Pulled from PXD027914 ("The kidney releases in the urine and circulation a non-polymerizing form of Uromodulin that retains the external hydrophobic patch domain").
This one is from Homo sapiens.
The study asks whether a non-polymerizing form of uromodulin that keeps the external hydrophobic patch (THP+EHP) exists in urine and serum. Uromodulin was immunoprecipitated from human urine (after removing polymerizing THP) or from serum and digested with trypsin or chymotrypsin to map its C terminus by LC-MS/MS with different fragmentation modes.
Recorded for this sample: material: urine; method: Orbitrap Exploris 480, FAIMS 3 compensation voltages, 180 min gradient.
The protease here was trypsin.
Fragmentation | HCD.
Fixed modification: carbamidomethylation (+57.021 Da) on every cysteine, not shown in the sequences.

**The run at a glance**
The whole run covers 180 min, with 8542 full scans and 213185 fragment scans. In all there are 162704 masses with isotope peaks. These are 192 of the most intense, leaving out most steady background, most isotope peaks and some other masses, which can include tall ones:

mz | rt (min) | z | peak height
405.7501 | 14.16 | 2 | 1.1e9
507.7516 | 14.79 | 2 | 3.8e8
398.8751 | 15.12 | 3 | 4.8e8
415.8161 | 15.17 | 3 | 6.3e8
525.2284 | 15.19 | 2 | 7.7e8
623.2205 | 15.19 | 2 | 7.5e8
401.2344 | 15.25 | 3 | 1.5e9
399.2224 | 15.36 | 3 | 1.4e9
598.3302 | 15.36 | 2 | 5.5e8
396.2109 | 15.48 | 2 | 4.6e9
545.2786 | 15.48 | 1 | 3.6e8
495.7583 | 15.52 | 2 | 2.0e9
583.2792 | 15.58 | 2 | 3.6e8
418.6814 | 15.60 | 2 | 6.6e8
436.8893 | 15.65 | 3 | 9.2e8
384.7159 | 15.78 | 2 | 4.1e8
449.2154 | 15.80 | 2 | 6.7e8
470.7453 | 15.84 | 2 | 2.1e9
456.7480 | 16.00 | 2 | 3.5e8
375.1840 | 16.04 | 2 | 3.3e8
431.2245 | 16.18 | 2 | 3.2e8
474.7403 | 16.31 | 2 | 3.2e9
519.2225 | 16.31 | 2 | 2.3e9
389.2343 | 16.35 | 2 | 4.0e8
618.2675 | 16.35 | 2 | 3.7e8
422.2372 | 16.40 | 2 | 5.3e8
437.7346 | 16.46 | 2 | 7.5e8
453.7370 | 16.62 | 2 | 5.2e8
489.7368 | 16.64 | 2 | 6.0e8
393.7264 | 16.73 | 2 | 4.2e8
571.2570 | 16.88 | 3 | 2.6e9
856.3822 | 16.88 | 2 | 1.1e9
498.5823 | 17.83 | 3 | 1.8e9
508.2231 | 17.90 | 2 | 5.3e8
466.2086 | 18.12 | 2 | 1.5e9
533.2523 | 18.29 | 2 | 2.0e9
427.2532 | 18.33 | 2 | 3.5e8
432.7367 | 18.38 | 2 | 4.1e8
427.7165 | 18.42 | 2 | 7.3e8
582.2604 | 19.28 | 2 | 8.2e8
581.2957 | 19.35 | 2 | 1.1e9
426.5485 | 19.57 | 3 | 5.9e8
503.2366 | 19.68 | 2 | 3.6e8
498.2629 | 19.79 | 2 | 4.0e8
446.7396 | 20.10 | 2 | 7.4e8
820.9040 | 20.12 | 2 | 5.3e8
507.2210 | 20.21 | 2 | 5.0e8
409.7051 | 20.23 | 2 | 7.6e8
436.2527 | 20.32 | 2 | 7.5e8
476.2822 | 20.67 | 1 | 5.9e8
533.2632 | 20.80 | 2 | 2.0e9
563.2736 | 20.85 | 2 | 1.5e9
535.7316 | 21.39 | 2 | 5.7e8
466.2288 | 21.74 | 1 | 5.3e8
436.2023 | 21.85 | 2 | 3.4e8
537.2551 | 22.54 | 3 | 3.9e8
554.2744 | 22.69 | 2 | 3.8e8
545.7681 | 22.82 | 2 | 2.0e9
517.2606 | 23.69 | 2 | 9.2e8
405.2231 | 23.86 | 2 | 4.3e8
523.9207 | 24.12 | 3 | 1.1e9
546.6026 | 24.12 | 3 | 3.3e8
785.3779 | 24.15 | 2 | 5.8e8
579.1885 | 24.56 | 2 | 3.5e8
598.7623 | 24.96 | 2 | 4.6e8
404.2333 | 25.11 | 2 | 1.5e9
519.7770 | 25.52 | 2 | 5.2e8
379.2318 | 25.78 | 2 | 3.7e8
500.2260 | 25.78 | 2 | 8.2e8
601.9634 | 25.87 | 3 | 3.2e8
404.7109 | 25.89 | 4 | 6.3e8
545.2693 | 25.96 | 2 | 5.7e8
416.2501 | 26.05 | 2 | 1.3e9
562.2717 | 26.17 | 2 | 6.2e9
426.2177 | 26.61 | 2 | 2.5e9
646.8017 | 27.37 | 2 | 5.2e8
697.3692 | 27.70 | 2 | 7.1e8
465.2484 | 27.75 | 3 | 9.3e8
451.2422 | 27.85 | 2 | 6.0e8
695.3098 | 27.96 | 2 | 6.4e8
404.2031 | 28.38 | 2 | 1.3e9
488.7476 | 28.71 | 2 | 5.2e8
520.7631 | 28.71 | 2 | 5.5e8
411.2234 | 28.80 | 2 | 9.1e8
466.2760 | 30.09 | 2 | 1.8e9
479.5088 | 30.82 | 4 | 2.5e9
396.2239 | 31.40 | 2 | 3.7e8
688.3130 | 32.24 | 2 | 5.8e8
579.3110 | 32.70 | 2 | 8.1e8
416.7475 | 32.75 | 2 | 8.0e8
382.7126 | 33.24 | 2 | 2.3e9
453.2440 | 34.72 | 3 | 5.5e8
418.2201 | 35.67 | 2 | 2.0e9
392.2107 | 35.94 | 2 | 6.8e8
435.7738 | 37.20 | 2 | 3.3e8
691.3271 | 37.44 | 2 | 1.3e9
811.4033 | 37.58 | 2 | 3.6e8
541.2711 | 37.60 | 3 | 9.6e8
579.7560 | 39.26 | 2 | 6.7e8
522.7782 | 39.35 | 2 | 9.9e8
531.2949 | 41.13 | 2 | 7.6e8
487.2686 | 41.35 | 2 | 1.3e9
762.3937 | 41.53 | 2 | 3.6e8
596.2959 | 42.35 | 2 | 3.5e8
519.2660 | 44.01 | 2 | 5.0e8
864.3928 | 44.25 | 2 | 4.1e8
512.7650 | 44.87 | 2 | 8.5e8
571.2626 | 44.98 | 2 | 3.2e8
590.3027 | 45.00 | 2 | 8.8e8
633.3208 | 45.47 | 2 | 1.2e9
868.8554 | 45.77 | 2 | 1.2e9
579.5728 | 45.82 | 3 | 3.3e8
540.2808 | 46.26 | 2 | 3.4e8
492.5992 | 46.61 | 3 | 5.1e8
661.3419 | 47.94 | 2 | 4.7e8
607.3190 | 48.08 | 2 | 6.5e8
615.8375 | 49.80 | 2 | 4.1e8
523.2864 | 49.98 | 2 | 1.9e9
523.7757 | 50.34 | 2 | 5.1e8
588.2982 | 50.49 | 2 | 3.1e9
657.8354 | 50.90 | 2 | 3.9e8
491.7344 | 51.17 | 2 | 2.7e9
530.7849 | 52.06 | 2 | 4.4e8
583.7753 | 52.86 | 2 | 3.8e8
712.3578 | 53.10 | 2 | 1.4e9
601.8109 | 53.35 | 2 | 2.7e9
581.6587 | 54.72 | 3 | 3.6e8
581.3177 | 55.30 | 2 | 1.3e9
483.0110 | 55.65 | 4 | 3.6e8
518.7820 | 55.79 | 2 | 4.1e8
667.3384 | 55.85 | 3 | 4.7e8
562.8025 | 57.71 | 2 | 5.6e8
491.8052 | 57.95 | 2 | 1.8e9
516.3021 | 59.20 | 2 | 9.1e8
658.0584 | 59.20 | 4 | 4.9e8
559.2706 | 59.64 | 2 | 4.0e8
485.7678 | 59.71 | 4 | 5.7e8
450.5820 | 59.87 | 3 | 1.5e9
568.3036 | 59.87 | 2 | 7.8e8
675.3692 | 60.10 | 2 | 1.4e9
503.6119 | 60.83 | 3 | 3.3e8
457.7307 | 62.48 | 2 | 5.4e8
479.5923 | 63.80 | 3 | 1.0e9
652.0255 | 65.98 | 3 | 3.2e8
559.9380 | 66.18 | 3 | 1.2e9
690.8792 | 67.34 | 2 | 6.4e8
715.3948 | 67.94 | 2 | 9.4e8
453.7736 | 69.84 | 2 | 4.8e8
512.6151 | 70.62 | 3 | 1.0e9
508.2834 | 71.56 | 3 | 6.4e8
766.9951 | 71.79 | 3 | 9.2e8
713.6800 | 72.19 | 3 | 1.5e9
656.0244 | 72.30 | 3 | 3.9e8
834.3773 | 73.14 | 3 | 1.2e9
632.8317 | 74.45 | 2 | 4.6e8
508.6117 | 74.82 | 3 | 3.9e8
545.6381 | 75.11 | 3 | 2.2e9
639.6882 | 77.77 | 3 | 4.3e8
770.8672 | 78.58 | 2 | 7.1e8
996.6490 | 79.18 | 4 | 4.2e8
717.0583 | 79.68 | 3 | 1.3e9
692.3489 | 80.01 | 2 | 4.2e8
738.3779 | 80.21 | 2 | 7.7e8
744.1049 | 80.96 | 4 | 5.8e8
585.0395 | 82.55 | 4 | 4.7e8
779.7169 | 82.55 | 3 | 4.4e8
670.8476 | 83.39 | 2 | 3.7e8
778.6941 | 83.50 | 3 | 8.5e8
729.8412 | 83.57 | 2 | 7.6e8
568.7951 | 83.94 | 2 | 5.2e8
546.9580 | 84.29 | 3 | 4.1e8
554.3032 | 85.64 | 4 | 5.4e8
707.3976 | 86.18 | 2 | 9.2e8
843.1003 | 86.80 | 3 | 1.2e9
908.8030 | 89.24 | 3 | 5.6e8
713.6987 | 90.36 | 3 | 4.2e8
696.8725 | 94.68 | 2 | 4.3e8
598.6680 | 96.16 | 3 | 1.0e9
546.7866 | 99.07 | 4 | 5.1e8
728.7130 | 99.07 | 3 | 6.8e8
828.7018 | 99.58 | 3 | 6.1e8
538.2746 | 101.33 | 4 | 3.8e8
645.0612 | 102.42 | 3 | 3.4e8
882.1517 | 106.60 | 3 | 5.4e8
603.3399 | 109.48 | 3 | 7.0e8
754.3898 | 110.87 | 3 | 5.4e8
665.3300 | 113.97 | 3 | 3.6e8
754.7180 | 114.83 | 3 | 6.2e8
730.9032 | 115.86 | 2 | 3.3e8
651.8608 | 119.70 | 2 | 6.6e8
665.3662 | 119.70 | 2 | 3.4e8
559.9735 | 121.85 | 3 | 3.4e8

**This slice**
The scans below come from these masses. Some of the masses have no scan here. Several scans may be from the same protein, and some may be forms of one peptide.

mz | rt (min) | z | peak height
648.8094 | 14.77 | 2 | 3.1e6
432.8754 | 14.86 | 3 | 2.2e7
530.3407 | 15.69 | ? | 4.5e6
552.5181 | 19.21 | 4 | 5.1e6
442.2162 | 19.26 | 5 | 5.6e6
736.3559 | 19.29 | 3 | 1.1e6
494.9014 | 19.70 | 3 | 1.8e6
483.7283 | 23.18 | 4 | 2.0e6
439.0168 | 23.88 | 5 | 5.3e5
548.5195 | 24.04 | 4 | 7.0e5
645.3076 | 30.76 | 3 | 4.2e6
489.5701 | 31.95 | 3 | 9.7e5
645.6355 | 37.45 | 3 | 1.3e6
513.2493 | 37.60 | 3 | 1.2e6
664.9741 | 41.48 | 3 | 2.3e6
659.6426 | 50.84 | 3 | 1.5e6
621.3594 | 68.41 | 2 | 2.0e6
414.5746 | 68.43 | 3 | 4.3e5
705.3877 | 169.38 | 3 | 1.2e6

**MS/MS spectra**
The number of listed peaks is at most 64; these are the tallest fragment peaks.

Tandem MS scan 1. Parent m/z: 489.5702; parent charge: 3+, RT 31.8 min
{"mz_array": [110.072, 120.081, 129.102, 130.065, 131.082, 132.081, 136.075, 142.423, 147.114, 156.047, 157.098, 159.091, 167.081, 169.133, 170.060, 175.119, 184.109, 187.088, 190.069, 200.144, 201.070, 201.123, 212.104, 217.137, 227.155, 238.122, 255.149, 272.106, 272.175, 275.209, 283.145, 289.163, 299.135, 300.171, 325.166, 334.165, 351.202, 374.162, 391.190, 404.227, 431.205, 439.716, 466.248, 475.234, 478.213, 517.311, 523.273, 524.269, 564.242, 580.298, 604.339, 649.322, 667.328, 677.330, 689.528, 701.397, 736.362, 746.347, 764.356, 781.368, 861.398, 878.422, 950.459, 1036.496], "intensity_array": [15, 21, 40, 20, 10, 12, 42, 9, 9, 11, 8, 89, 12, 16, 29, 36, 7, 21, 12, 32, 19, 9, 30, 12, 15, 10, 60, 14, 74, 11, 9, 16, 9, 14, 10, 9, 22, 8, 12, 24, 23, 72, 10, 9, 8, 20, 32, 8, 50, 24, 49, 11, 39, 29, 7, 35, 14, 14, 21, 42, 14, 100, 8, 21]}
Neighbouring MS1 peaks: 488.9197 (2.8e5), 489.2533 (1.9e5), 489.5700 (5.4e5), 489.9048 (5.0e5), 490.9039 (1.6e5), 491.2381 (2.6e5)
Identified fragments: imm. H (110.07); imm. W (159.09); y1 (175.12); internal-PN-28 (184.11); internal-PN (212.10); a2 (272.18); y2 (289.16); internal-PNS (299.14); b2 (300.17); y6-18^2 (325.17); y6^2 (334.17); y7^2 (391.19); b3 (431.21); y8^2 (439.72); y9^2 (475.23); y4 (523.27); y5 (580.30); y6-18 (649.32); y6 (667.33); y7 (781.37); y8-17 (861.40); y8 (878.42); y10 (1036.50)
Suggested sequence: WLMSAPNSGPHNR (99%)
Protein: N-acetylmuramoyl-L-alanine amidase (PGLYRP2, Q96PD5)

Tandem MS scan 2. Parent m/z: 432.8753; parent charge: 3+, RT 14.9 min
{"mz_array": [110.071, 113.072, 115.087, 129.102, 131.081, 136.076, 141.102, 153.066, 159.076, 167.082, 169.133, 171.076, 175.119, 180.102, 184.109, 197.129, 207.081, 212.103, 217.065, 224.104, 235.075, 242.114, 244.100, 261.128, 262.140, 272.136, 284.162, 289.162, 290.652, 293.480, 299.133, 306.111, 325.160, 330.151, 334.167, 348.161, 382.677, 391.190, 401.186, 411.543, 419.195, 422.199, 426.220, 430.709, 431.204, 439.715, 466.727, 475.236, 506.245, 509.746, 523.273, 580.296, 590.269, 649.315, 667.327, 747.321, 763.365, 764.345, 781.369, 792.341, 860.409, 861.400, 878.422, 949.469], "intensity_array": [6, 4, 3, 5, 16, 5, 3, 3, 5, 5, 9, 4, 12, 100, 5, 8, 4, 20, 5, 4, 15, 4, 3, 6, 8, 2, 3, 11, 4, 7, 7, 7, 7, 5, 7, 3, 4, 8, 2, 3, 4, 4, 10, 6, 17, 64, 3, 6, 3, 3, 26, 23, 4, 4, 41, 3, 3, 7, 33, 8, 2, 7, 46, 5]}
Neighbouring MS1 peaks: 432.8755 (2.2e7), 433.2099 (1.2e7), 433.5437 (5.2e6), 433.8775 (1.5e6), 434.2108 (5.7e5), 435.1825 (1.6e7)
Compared with scan 1, this peptide measures about 170.08 Da lighter. The peaks in common include that scan's y5, y6, y6^2, y7, y7^2, y8, y8^2 and y9^2. Moved by the same mass: that scan's b3 to 261.13 (b2 here).
Identified fragments: imm. H (110.07); internal-SA-28 (131.08); internal-SA (159.08); y1 (175.12); internal-PN-28 (184.11); b2-64 (197.13); internal-M[+15.9949]S-28 (207.08); internal-PN (212.10); internal-M[+15.9949]S-18 (217.07); internal-SGP-18 (224.10); internal-M[+15.9949]S (235.08); internal-SGP (242.11); b2 (261.13); y4^2 (262.14); y2-17 (272.14); b3-64 (284.16); y2 (289.16); y5^2 (290.65); internal-PNS (299.13); internal-M[+15.9949]SA (306.11); y6-18^2 (325.16); b3-18 (330.15); y6^2 (334.17); b3 (348.16); y7-17^2 (382.68); y7^2 (391.19); b4-18 (401.19); parent-64^3 (411.54); b4 (419.20); y3 (426.22); y8-18^2 (430.71); y8-17^2 (431.20); y8^2 (439.72); y9^2 (475.24); y4-17 (506.25); y10-18^2 (509.75); y4 (523.27); y5 (580.30); internal-PNSGPH (590.27); y6-18 (649.32); y6 (667.33); y7-18 (763.37); y7-17 (764.35); y7 (781.37); y8-18 (860.41); y8-17 (861.40); y8 (878.42); y9 (949.47)
Suggested sequence: LM[+15.9949]SAPNSGPHNR (99%)
Protein: N-acetylmuramoyl-L-alanine amidase (PGLYRP2, Q96PD5)

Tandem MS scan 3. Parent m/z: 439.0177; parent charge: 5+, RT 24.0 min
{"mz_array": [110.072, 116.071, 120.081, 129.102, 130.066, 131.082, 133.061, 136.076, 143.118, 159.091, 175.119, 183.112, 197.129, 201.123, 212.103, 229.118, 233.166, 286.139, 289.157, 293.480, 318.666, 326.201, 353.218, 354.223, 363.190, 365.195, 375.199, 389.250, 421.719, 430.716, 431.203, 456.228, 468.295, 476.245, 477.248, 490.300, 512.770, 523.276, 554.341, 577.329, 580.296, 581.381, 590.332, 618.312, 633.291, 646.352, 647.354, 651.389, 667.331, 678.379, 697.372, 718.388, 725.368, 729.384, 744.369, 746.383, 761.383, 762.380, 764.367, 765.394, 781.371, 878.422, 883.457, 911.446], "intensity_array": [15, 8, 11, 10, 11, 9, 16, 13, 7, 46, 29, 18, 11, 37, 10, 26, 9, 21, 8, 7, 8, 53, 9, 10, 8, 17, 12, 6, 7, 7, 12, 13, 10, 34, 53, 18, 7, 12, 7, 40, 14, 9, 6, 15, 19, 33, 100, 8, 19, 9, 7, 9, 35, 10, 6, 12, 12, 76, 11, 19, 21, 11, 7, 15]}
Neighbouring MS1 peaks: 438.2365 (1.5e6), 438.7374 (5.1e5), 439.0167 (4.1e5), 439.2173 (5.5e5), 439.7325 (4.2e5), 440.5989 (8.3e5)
Relative to scan 1, this peptide measures about 724.36 Da heavier. The peaks in common include scan 1's y1, y4, y5, y6, y7 and y8.
Identified fragments: imm. H (110.07); imm. W (159.09); y1 (175.12); y8^3 (293.48); b6-18^2 (318.67); b7^2 (363.19); y8-18^2 (430.72); y8-17^2 (431.20); b8^2 (456.23); b9^2 (512.77); y4 (523.28); y5 (580.30); y6 (667.33); a7 (697.37); b7 (725.37); y7 (781.37); y8 (878.42); a8 (883.46); b8 (911.45)
Suggested sequence: TRHTASAWLMSAPNSGPHNR (99%)
Protein: N-acetylmuramoyl-L-alanine amidase (PGLYRP2, Q96PD5)

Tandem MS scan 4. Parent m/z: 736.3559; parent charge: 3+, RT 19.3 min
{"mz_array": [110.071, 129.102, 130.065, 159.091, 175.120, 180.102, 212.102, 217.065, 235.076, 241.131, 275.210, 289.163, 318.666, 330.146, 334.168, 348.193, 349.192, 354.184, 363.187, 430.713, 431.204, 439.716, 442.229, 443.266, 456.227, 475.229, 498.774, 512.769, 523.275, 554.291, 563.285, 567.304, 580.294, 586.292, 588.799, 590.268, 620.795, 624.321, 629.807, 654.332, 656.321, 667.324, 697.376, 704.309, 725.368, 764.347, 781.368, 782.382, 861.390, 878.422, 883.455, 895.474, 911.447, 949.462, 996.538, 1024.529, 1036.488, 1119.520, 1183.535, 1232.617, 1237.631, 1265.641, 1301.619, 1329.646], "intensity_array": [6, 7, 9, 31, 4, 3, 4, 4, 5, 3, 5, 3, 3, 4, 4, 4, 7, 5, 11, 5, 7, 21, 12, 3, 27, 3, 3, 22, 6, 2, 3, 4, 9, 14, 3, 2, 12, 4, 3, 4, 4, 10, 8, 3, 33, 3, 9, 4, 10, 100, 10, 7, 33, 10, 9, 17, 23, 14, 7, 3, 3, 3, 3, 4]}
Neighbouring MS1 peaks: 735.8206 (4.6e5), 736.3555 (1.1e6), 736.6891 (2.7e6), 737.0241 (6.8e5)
Relative to scan 3, this peptide measures about 15.99 Da heavier. Recurring here: scan 3's b8^2, b9^2, y1, y4, y5, y6, y7 and y8.
Identified fragments: imm. H (110.07); imm. W (159.09); y1 (175.12); internal-PN (212.10); internal-M[+15.9949]S-18 (217.07); internal-M[+15.9949]S (235.08); b2-17 (241.13); y2 (289.16); b6-18^2 (318.67); y6^2 (334.17); b7-18^2 (354.18); b7^2 (363.19); y8-18^2 (430.71); y8-17^2 (431.20); y8^2 (439.72); b8^2 (456.23); y9^2 (475.23); b9^2 (512.77); y4 (523.28); b5 (567.30); y5 (580.29); b10^2 (586.29); internal-PNSGPH (590.27); b11-18^2 (620.80); b11^2 (629.81); b6 (654.33); b12-18^2 (656.32); y6 (667.32); a7 (697.38); b7 (725.37); y7-17 (764.35); y7 (781.37); y8-17 (861.39); y8 (878.42); a8 (883.46); b8 (911.45); y9 (949.46); a9 (996.54); b9 (1024.53); y10 (1036.49); y11 (1183.54); y12-64 (1232.62); b12-64 (1265.64); b12 (1329.65)
Suggested sequence: TRHTASAWLM[+15.9949]SAPNSGPHNR (99%)
Protein: N-acetylmuramoyl-L-alanine amidase (PGLYRP2, Q96PD5)

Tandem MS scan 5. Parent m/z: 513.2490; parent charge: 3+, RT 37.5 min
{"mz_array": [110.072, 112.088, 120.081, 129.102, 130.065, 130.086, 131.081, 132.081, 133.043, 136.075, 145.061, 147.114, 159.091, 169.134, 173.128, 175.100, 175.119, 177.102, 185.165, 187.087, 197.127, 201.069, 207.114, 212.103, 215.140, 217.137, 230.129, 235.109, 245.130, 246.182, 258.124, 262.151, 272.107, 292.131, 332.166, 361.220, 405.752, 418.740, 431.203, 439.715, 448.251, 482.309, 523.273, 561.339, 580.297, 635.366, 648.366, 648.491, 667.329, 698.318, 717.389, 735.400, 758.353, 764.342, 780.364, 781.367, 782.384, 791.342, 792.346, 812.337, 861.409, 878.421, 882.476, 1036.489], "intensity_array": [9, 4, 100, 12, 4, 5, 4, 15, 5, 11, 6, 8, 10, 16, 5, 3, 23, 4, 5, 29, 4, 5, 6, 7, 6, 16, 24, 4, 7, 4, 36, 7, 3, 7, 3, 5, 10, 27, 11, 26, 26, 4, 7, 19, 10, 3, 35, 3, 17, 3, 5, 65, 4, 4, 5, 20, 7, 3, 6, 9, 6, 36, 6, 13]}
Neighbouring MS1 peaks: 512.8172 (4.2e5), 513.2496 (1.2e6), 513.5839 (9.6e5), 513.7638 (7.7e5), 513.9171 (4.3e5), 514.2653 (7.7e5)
Against scan 1, the neutral mass is about 71.04 Da heavier. Recurring here: scan 1's y1, y4, y5, y6, y7, y8, y8^2 and y10.
Identified fragments: imm. H (110.07); imm. R-17 (112.09); imm. W (159.09); y1 (175.12); a2 (230.13); b2 (258.12); internal-LMS (332.17); y8-17^2 (431.20); y8^2 (439.72); y4 (523.27); y5 (580.30); y6 (667.33); y7-17 (764.34); y7 (781.37); y8 (878.42); y10 (1036.49)
Suggested sequence: AWLMSAPNSGPHNR (99%)
Protein: N-acetylmuramoyl-L-alanine amidase (PGLYRP2, Q96PD5)

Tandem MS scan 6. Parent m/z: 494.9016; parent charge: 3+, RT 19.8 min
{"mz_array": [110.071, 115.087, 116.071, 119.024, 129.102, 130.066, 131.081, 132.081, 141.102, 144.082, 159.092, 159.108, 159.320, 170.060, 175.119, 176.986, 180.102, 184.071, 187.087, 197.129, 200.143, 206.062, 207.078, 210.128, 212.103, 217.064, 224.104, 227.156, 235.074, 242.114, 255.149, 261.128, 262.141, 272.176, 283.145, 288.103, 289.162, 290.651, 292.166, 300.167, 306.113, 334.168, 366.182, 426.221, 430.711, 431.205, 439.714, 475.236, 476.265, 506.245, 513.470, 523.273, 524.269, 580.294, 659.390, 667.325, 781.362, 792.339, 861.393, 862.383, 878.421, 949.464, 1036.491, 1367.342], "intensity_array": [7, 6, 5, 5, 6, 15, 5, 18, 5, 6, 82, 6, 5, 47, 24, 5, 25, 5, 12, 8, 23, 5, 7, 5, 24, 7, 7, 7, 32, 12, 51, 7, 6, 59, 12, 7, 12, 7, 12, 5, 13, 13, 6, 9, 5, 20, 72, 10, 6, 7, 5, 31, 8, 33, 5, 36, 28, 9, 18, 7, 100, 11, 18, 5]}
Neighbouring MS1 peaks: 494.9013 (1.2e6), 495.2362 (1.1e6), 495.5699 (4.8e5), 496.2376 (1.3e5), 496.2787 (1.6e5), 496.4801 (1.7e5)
Against scan 1, the neutral mass is about 15.99 Da heavier. Recurring here: scan 1's y5, y6, y6^2, y7, y8, y8^2, y9^2 and y10.
Identified fragments: imm. H (110.07); imm. W (159.09); y1 (175.12); internal-M[+15.9949]S-28 (207.08); internal-PN (212.10); internal-M[+15.9949]S-18 (217.06); internal-SGP-18 (224.10); internal-M[+15.9949]S (235.07); internal-SGP (242.11); internal-LM[+15.9949] (261.13); y4^2 (262.14); a2 (272.18); internal-M[+15.9949]SA-18 (288.10); y2 (289.16); y5^2 (290.65); b2 (300.17); internal-M[+15.9949]SA (306.11); y6^2 (334.17); y3 (426.22); y8-18^2 (430.71); y8-17^2 (431.21); y8^2 (439.71); y9^2 (475.24); y4-17 (506.25); y4 (523.27); y5 (580.29); y6 (667.33); y7 (781.36); y8-17 (861.39); y8 (878.42); y9 (949.46); y10 (1036.49)
Suggested sequence: WLM[+15.9949]SAPNSGPHNR (99%)
Protein: N-acetylmuramoyl-L-alanine amidase (PGLYRP2, Q96PD5)

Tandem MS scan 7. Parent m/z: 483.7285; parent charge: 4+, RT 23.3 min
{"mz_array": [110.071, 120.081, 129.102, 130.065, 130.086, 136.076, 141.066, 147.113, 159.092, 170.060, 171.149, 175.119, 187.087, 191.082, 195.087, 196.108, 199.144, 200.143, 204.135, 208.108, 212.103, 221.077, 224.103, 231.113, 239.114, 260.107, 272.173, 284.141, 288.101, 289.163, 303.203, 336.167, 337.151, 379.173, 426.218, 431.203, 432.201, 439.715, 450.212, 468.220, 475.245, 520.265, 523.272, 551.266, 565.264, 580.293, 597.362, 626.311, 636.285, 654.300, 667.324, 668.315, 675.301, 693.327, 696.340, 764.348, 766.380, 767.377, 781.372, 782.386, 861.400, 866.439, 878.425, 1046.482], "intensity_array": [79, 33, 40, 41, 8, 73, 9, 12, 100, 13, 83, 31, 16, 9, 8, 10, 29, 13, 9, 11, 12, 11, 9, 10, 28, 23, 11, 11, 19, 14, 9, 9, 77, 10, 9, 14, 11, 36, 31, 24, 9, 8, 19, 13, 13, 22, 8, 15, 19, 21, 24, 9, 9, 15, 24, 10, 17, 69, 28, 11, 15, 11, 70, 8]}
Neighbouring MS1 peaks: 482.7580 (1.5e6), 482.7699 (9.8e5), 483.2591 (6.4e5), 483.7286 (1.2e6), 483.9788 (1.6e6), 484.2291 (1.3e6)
Compared with scan 4, this peptide measures about 275.16 Da lighter. The peaks in common include scan 4's y1, y2, y4, y5, y6, y7, y8 and y8^2.
Identified fragments: imm. H (110.07); internal-S[-18.0106]A (141.07); imm. W (159.09); y1 (175.12); internal-PN (212.10); b2 (239.11); internal-M[+15.9949]S[-18.0106]A (288.10); y2 (289.16); b4-18 (379.17); y3 (426.22); y8-17^2 (431.20); y8^2 (439.72); b5-18 (450.21); b5 (468.22); y4 (523.27); y16^3 (565.26); y5 (580.29); b6-18 (636.29); b6 (654.30); y6 (667.32); y7-17 (764.35); b7 (767.38); y7 (781.37); y8-17 (861.40); y8 (878.43)
Suggested sequence: HTASAWLM[+15.9949]S[-18.0106]APNSGPHNR (85%)
Protein: N-acetylmuramoyl-L-alanine amidase (PGLYRP2, Q96PD5)

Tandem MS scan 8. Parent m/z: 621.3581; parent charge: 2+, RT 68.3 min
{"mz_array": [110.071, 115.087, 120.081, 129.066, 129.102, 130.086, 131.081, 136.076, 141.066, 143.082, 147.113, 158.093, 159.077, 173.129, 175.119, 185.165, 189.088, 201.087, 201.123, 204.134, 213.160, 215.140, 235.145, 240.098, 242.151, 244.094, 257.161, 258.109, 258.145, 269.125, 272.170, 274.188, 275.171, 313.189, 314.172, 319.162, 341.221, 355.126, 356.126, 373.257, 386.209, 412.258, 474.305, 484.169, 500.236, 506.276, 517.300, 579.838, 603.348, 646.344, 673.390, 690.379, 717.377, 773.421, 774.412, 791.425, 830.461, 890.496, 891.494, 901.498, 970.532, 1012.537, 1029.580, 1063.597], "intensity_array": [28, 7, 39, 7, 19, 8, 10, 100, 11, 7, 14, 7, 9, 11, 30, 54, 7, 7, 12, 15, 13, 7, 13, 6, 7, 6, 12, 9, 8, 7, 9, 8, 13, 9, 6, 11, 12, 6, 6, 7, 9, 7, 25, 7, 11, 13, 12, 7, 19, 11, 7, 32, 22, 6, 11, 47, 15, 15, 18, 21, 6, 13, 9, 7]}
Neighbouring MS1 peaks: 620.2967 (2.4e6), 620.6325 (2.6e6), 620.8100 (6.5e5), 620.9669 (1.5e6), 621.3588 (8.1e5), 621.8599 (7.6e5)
Identified fragments: y1-18 (129.10); y1-17 (130.09); y1 (147.11); a2 (185.17); b2 (213.16); y2-18 (257.16); y2-17 (258.15); y2 (275.17); internal-IQA (313.19); internal-LAE (314.17); b3 (341.22); y3-18 (386.21); b4 (412.26); internal-ELEQ (500.24); y9-18^2 (506.28); y4 (517.30); y5 (646.34); y6 (717.38); y7 (830.46); y8 (901.50); y9-17 (1012.54)
Suggested sequence: VIQALAELEQK (99%)
Protein: N-acetylmuramoyl-L-alanine amidase (PGLYRP2, Q96PD5)

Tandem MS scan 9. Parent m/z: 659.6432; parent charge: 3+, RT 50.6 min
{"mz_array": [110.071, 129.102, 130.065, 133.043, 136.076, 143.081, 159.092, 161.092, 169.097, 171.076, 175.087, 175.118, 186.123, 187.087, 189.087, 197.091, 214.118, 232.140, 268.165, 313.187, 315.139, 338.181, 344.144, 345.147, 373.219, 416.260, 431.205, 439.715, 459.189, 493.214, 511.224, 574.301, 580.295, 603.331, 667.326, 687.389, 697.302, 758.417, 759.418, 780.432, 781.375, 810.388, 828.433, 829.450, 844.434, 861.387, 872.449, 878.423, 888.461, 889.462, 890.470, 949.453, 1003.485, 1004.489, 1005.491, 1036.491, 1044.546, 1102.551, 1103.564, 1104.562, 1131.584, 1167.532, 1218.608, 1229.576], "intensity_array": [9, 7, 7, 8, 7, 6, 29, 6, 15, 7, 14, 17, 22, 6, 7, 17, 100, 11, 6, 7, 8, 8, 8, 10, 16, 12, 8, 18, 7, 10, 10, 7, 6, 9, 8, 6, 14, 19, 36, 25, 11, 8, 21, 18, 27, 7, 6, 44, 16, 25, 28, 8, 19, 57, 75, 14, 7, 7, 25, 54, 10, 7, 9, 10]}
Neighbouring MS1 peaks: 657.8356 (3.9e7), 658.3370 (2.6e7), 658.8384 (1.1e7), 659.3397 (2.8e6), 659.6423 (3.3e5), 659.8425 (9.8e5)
Compared with scan 3, this peptide measures about 214.14 Da lighter. Shared peaks include that scan's y1, y5, y6, y7 and y8. Shifted by that mass: scan 3's b7 to 511.22 (b5 here), b8 to 697.30 (b6 here).
Identified fragments: imm. H (110.07); imm. W (159.09); y1 (175.12); y8-17^2 (431.21); y8^2 (439.72); b5-18 (493.21); b5 (511.22); y5 (580.30); y6 (667.33); b6 (697.30); y7 (781.38); b7 (810.39); y8-17 (861.39); y8 (878.42); y9 (949.45); y10 (1036.49); y11 (1167.53)
Suggested sequence: [+43.0058]-HTASAWLMSAPNSGPHNR (65%)
Protein: N-acetylmuramoyl-L-alanine amidase (PGLYRP2, Q96PD5), if the peptide is right

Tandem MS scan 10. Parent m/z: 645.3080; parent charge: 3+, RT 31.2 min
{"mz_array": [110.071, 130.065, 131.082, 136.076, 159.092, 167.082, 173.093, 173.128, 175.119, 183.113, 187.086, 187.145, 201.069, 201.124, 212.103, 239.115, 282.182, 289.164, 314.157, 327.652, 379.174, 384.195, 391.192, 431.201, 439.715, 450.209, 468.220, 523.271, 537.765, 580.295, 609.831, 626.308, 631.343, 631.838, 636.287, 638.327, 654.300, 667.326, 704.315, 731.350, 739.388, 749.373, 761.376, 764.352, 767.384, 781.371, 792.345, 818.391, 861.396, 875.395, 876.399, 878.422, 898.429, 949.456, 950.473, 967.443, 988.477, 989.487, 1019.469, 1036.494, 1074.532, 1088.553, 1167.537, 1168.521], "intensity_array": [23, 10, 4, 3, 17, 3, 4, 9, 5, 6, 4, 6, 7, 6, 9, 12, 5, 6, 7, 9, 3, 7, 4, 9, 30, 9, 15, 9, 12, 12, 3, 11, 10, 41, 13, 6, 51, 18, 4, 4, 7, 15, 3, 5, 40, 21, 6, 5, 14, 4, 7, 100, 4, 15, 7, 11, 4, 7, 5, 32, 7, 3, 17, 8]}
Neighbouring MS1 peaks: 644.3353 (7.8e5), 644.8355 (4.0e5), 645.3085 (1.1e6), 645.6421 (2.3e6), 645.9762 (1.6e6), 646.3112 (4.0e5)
Against scan 3, this peptide measures about 257.15 Da lighter. Recurring here: scan 3's y1, y4, y5, y6, y7 and y8. Moved by the same mass, divided by the ion's charge: scan 3's b7 to 468.22 (b5 here), b8 to 654.30 (b6 here), b8^2 to 327.65 (b6^2 here), b9^2 to 384.20 (b7^2 here).
Identified fragments: imm. H (110.07); imm. W (159.09); internal-TA (173.09); y1 (175.12); internal-PN (212.10); b2 (239.12); y2 (289.16); b6^2 (327.65); b4-18 (379.17); b7^2 (384.20); y7^2 (391.19); y8-17^2 (431.20); y8^2 (439.72); b5-18 (450.21); b5 (468.22); y4 (523.27); y5 (580.30); a6 (626.31); b6-18 (636.29); b6 (654.30); y6 (667.33); a7 (739.39); b7-18 (749.37); y7-17 (764.35); b7 (767.38); y7 (781.37); y8-17 (861.40); y8 (878.42); b8 (898.43); y9 (949.46); b9-18 (967.44); y10-17 (1019.47); y10 (1036.49); y11 (1167.54)
Suggested sequence: HTASAWLMSAPNSGPHNR (99%)
Protein: N-acetylmuramoyl-L-alanine amidase (PGLYRP2, Q96PD5)

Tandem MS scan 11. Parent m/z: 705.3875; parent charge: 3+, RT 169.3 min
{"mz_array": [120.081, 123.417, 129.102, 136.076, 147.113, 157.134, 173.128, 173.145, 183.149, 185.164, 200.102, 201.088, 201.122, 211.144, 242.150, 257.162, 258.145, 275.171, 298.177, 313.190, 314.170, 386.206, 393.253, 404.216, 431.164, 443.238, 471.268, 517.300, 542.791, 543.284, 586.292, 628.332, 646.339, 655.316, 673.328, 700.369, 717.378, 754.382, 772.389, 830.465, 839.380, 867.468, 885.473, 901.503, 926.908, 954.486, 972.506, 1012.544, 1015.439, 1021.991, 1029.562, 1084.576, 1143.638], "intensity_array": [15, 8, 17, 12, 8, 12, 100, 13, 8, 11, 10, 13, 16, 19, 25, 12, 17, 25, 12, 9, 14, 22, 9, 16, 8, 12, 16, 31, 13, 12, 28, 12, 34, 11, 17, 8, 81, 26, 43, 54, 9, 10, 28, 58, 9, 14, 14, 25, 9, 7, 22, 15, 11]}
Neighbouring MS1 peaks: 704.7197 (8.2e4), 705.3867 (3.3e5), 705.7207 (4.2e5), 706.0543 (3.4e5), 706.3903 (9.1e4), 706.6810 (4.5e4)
Against scan 8, this peptide measures about 872.44 Da heavier. Recurring here: that scan's y1, y2, y4, y5, y6, y7 and y8.
Identified fragments: y1-18 (129.10); y1 (147.11); a2 (173.13); internal-LP-28 (183.15); internal-QA (200.10); internal-AE (201.09); b2 (201.12); internal-LP (211.14); internal-IQ (242.15); y2-18 (257.16); y2-17 (258.15); y2 (275.17); b3 (298.18); internal-IQA (313.19); internal-LAE (314.17); y3-18 (386.21); b4-18 (393.25); y3 (404.22); internal-PLLM[+15.9949] (471.27); y4 (517.30); internal-PLLM[+15.9949]D (586.29); y5-18 (628.33); y5 (646.34); internal-PLLM[+15.9949]DS (673.33); y6 (717.38); y7 (830.47); y8 (901.50); b9 (972.51); y9-17 (1012.54); y9 (1029.56)
Suggested sequence: SLPLLM[+15.9949]DSVIQALAELEQK (98%)
Protein: N-acetylmuramoyl-L-alanine amidase (PGLYRP2, Q96PD5)

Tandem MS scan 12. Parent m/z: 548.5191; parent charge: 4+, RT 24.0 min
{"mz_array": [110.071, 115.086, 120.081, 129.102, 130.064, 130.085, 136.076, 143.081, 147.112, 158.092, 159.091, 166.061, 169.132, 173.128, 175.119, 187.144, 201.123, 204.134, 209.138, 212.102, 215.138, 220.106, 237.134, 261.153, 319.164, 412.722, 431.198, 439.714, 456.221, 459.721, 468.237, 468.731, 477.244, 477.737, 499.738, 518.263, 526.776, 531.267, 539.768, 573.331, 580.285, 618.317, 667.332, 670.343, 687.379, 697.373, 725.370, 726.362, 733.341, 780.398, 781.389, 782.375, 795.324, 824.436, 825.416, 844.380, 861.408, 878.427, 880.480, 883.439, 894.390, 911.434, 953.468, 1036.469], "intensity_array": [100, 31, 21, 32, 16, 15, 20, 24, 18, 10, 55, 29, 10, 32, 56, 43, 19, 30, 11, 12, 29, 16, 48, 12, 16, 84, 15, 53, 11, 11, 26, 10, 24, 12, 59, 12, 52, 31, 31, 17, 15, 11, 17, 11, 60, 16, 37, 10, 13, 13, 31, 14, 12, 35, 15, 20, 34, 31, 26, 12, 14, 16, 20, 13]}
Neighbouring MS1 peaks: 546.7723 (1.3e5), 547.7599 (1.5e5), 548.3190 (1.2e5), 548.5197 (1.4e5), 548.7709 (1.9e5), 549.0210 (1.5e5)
Same neutral mass as scan 3, at another charge and at about the same time. Shared peaks include scan 3's b7, b8, b8^2, y1, y5, y6 and y8.
Identified fragments: imm. H (110.07); y1-17 (158.09); imm. W (159.09); y1 (175.12); y8-17^2 (431.20); y8^2 (439.71); b8^2 (456.22); y5 (580.29); y6 (667.33); a7 (697.37); b7 (725.37); y8-17 (861.41); y8 (878.43); b17^2 (883.44); b8 (911.43)
Suggested sequence: TRHTASAWLMSAPNSGPHNR (90%)
Protein: N-acetylmuramoyl-L-alanine amidase (PGLYRP2, Q96PD5)

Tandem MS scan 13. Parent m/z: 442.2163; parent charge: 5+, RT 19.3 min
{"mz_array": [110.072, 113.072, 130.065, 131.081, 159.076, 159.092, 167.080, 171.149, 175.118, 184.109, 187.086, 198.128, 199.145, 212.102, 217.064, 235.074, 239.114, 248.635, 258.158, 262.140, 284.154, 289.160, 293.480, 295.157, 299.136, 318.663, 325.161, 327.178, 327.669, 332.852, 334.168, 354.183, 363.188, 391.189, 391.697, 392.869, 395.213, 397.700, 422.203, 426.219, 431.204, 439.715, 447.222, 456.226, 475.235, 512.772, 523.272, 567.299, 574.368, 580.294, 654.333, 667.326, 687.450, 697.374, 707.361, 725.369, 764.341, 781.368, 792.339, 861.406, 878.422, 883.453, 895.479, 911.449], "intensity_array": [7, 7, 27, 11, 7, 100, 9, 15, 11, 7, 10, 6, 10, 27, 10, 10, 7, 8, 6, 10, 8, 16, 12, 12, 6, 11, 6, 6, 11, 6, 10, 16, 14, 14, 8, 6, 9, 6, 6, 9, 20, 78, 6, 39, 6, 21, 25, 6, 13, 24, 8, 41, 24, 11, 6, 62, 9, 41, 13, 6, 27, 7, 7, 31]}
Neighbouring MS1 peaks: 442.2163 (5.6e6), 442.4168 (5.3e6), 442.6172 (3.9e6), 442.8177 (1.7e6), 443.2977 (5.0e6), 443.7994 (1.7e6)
Same neutral mass as scan 4, in a different charge state and at about the same time. The peaks in common include scan 4's y4, y5, y6, y6^2, y7, y8, y8^2 and y9^2.
Identified fragments: imm. H (110.07); internal-AS-28 (131.08); internal-AS (159.08); imm. W (159.09); y1 (175.12); internal-PN-28 (184.11); internal-PN (212.10); internal-M[+15.9949]S-18 (217.06); internal-M[+15.9949]S (235.07); internal-HT (239.11); b4^2 (248.64); b2 (258.16); y4^2 (262.14); b5^2 (284.15); y2 (289.16); y8^3 (293.48); internal-PNS (299.14); b6-18^2 (318.66); y6-18^2 (325.16); b6^2 (327.67); y6^2 (334.17); b7-18^2 (354.18); b7^2 (363.19); y7^2 (391.19); b3 (395.21); y3 (426.22); y8-17^2 (431.20); y8^2 (439.72); b8-18^2 (447.22); b8^2 (456.23); y9^2 (475.24); b9^2 (512.77); y4 (523.27); b5 (567.30); y5 (580.29); b6 (654.33); y6 (667.33); a7 (697.37); b7-18 (707.36); b7 (725.37); y7-17 (764.34); y7 (781.37); y8-17 (861.41); y8 (878.42); a8 (883.45); b8 (911.45)
Suggested sequence: TRHTASAWLM[+15.9949]SAPNSGPHNR (99%)
Protein: N-acetylmuramoyl-L-alanine amidase (PGLYRP2, Q96PD5)

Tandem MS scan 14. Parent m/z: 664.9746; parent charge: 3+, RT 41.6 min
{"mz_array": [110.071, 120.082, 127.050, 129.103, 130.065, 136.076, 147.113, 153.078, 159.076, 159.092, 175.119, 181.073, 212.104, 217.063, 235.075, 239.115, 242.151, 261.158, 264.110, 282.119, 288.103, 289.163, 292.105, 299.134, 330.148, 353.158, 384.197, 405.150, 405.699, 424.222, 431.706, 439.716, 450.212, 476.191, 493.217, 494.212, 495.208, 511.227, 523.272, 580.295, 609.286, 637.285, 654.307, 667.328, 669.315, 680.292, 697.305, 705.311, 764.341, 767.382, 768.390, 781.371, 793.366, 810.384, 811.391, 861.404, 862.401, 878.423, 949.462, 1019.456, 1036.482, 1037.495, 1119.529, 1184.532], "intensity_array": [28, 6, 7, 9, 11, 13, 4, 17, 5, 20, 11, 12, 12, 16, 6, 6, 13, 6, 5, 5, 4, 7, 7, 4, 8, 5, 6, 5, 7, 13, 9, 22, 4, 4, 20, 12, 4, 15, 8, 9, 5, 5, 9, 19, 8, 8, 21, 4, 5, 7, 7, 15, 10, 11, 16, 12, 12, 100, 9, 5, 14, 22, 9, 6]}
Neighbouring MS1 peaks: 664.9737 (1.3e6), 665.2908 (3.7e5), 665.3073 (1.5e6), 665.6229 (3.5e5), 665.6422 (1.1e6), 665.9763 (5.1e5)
Relative to scan 10, the neutral mass is about 59.00 Da heavier. Recurring here: scan 10's y2, y4, y5, y6, y7, y8, y8^2 and y9.
Identified fragments: imm. H (110.07); a1 (153.08); internal-AS (159.08); imm. W (159.09); y1 (175.12); b1 (181.07); internal-PN (212.10); internal-M[+15.9949]S-18 (217.06); internal-M[+15.9949]S (235.08); b2-18 (264.11); b2 (282.12); y2 (289.16); internal-PNS (299.13); b3 (353.16); b7^2 (405.70); y8^2 (439.72); b5-18 (493.22); b5 (511.23); y4 (523.27); y5 (580.30); y6 (667.33); a6 (669.32); b6 (697.31); y7-17 (764.34); y7 (781.37); b7 (810.38); y8-17 (861.40); y8-17 isotope (862.40); y8 (878.42); y9 (949.46); y11-64 (1119.53)
Suggested sequence: [+43.0058]-HTASAWLM[+15.9949]SAPNSGPHNR (90%)
Protein: N-acetylmuramoyl-L-alanine amidase (PGLYRP2, Q96PD5)

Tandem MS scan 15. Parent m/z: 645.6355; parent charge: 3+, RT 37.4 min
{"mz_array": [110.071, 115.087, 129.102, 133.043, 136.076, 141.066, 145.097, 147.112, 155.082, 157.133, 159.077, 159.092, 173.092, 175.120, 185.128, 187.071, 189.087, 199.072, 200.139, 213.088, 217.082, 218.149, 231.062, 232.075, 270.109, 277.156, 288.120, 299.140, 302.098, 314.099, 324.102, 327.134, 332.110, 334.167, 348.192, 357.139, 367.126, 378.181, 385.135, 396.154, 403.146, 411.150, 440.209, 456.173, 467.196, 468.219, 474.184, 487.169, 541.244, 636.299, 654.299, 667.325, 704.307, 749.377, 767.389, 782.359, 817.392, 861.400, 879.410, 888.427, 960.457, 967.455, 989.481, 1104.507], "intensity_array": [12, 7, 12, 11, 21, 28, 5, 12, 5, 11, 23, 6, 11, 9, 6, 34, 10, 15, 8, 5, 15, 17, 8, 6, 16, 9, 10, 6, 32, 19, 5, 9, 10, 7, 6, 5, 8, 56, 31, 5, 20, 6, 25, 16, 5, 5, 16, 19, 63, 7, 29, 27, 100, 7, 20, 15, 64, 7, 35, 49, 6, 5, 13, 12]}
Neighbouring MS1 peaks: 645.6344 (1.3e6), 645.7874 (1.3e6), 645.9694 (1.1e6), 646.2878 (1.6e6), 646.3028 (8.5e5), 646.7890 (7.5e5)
Relative to scan 10, the neutral mass is about 0.98 Da heavier. Shared peaks include scan 10's b5, b6, b7, y1 and y6. Shifted by that mass, divided by the ion's charge: scan 10's y7 to 782.36, y8 to 879.41, y8^2 to 440.21.
Identified fragments: imm. H (110.07); imm. W (159.09); y1 (175.12); y6^2 (334.17); y8^2 (440.21); b5 (468.22); b6-18 (636.30); b6 (654.30); y6 (667.33); b7-18 (749.38); b7 (767.39); y7 (782.36); y8-18 (861.40); y8 (879.41); b9-18 (967.46)
Suggested sequence: HTASAWLMSAPN[+0.9840]SGPHNR (90%)
Protein: N-acetylmuramoyl-L-alanine amidase (PGLYRP2, Q96PD5)

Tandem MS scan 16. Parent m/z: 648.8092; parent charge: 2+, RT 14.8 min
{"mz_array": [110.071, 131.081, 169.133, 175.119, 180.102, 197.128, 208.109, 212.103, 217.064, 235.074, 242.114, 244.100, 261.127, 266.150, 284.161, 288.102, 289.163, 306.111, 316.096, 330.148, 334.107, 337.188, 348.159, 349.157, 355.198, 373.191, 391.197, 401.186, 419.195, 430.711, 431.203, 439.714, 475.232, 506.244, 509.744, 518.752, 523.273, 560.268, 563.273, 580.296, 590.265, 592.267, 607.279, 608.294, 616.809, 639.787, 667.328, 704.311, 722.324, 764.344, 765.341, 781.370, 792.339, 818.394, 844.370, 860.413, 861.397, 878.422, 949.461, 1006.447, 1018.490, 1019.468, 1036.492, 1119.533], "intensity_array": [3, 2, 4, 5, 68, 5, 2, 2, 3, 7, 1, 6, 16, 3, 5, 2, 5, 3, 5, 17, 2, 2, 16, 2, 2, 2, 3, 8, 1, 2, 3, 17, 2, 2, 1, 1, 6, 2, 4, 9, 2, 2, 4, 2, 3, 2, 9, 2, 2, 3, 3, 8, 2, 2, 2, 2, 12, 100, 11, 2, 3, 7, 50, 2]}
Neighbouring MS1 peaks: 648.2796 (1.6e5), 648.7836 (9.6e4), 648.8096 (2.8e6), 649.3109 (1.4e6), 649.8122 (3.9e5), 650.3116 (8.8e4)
Same neutral mass as scan 2, at another charge and at about the same time. Shared peaks include scan 2's y4, y5, y6, y7, y8, y8^2, y9 and y9^2.
Identified fragments: imm. H (110.07); y1 (175.12); b2-64 (197.13); internal-PN (212.10); internal-M[+15.9949]S-18 (217.06); internal-M[+15.9949]S (235.07); internal-SGP (242.11); b2 (261.13); b3-64 (284.16); internal-M[+15.9949]SA-18 (288.10); y2 (289.16); internal-M[+15.9949]SA (306.11); b3-18 (330.15); b3 (348.16); b4-64 (355.20); b4-18 (401.19); b4 (419.20); y8-18^2 (430.71); y8-17^2 (431.20); y8^2 (439.71); y9^2 (475.23); y4-17 (506.24); y10-18^2 (509.74); y10^2 (518.75); y4 (523.27); y11-64^2 (560.27); y5-17 (563.27); y5 (580.30); internal-PNSGPH (590.27); y11^2 (592.27); parent-64^2 (616.81); y6 (667.33); y7-17 (764.34); y7 (781.37); y8-18 (860.41); y8-17 (861.40); y8 (878.42); y9 (949.46); y10-18 (1018.49); y10-17 (1019.47); y10 (1036.49); y11-64 (1119.53)
Suggested sequence: LM[+15.9949]SAPNSGPHNR (99%)
Protein: N-acetylmuramoyl-L-alanine amidase (PGLYRP2, Q96PD5)

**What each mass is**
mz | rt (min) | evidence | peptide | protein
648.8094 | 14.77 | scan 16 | LM[+15.9949]SAPNSGPHNR | PGLYRP2
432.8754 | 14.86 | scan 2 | LM[+15.9949]SAPNSGPHNR | PGLYRP2
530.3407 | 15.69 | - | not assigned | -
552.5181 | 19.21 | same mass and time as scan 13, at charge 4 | TRHTASAWLM[+15.9949]SAPNSGPHNR | PGLYRP2
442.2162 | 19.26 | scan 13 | TRHTASAWLM[+15.9949]SAPNSGPHNR | PGLYRP2
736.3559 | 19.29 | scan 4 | TRHTASAWLM[+15.9949]SAPNSGPHNR | PGLYRP2
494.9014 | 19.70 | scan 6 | WLM[+15.9949]SAPNSGPHNR | PGLYRP2
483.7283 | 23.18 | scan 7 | HTASAWLM[+15.9949]S[-18.0106]APNSGPHNR | PGLYRP2
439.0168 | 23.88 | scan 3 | TRHTASAWLMSAPNSGPHNR | PGLYRP2
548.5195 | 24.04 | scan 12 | TRHTASAWLMSAPNSGPHNR | PGLYRP2
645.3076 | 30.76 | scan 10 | HTASAWLMSAPNSGPHNR | PGLYRP2
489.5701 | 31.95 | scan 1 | WLMSAPNSGPHNR | PGLYRP2
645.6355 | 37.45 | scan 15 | HTASAWLMSAPN[+0.9840]SGPHNR | PGLYRP2
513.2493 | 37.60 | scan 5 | AWLMSAPNSGPHNR | PGLYRP2
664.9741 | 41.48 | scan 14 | [+43.0058]-HTASAWLM[+15.9949]SAPNSGPHNR | PGLYRP2
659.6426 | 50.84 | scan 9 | [+43.0058]-HTASAWLMSAPNSGPHNR (uncertain) | PGLYRP2, if the peptide is right
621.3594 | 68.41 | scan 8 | VIQALAELEQK | PGLYRP2
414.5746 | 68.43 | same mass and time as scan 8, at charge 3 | VIQALAELEQK | PGLYRP2
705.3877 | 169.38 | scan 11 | SLPLLM[+15.9949]DSVIQALAELEQK | PGLYRP2

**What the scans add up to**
- Scans 1, 2, 3, 4, 5, 6, 7, 8, 10, 11, 12, 13, 14, 15 and 16: 7 peptides of N-acetylmuramoyl-L-alanine amidase (PGLYRP2, Q96PD5). These scans cover residues 22-40 and 46-65 of its 576 residues. Scan 9 may belong here too.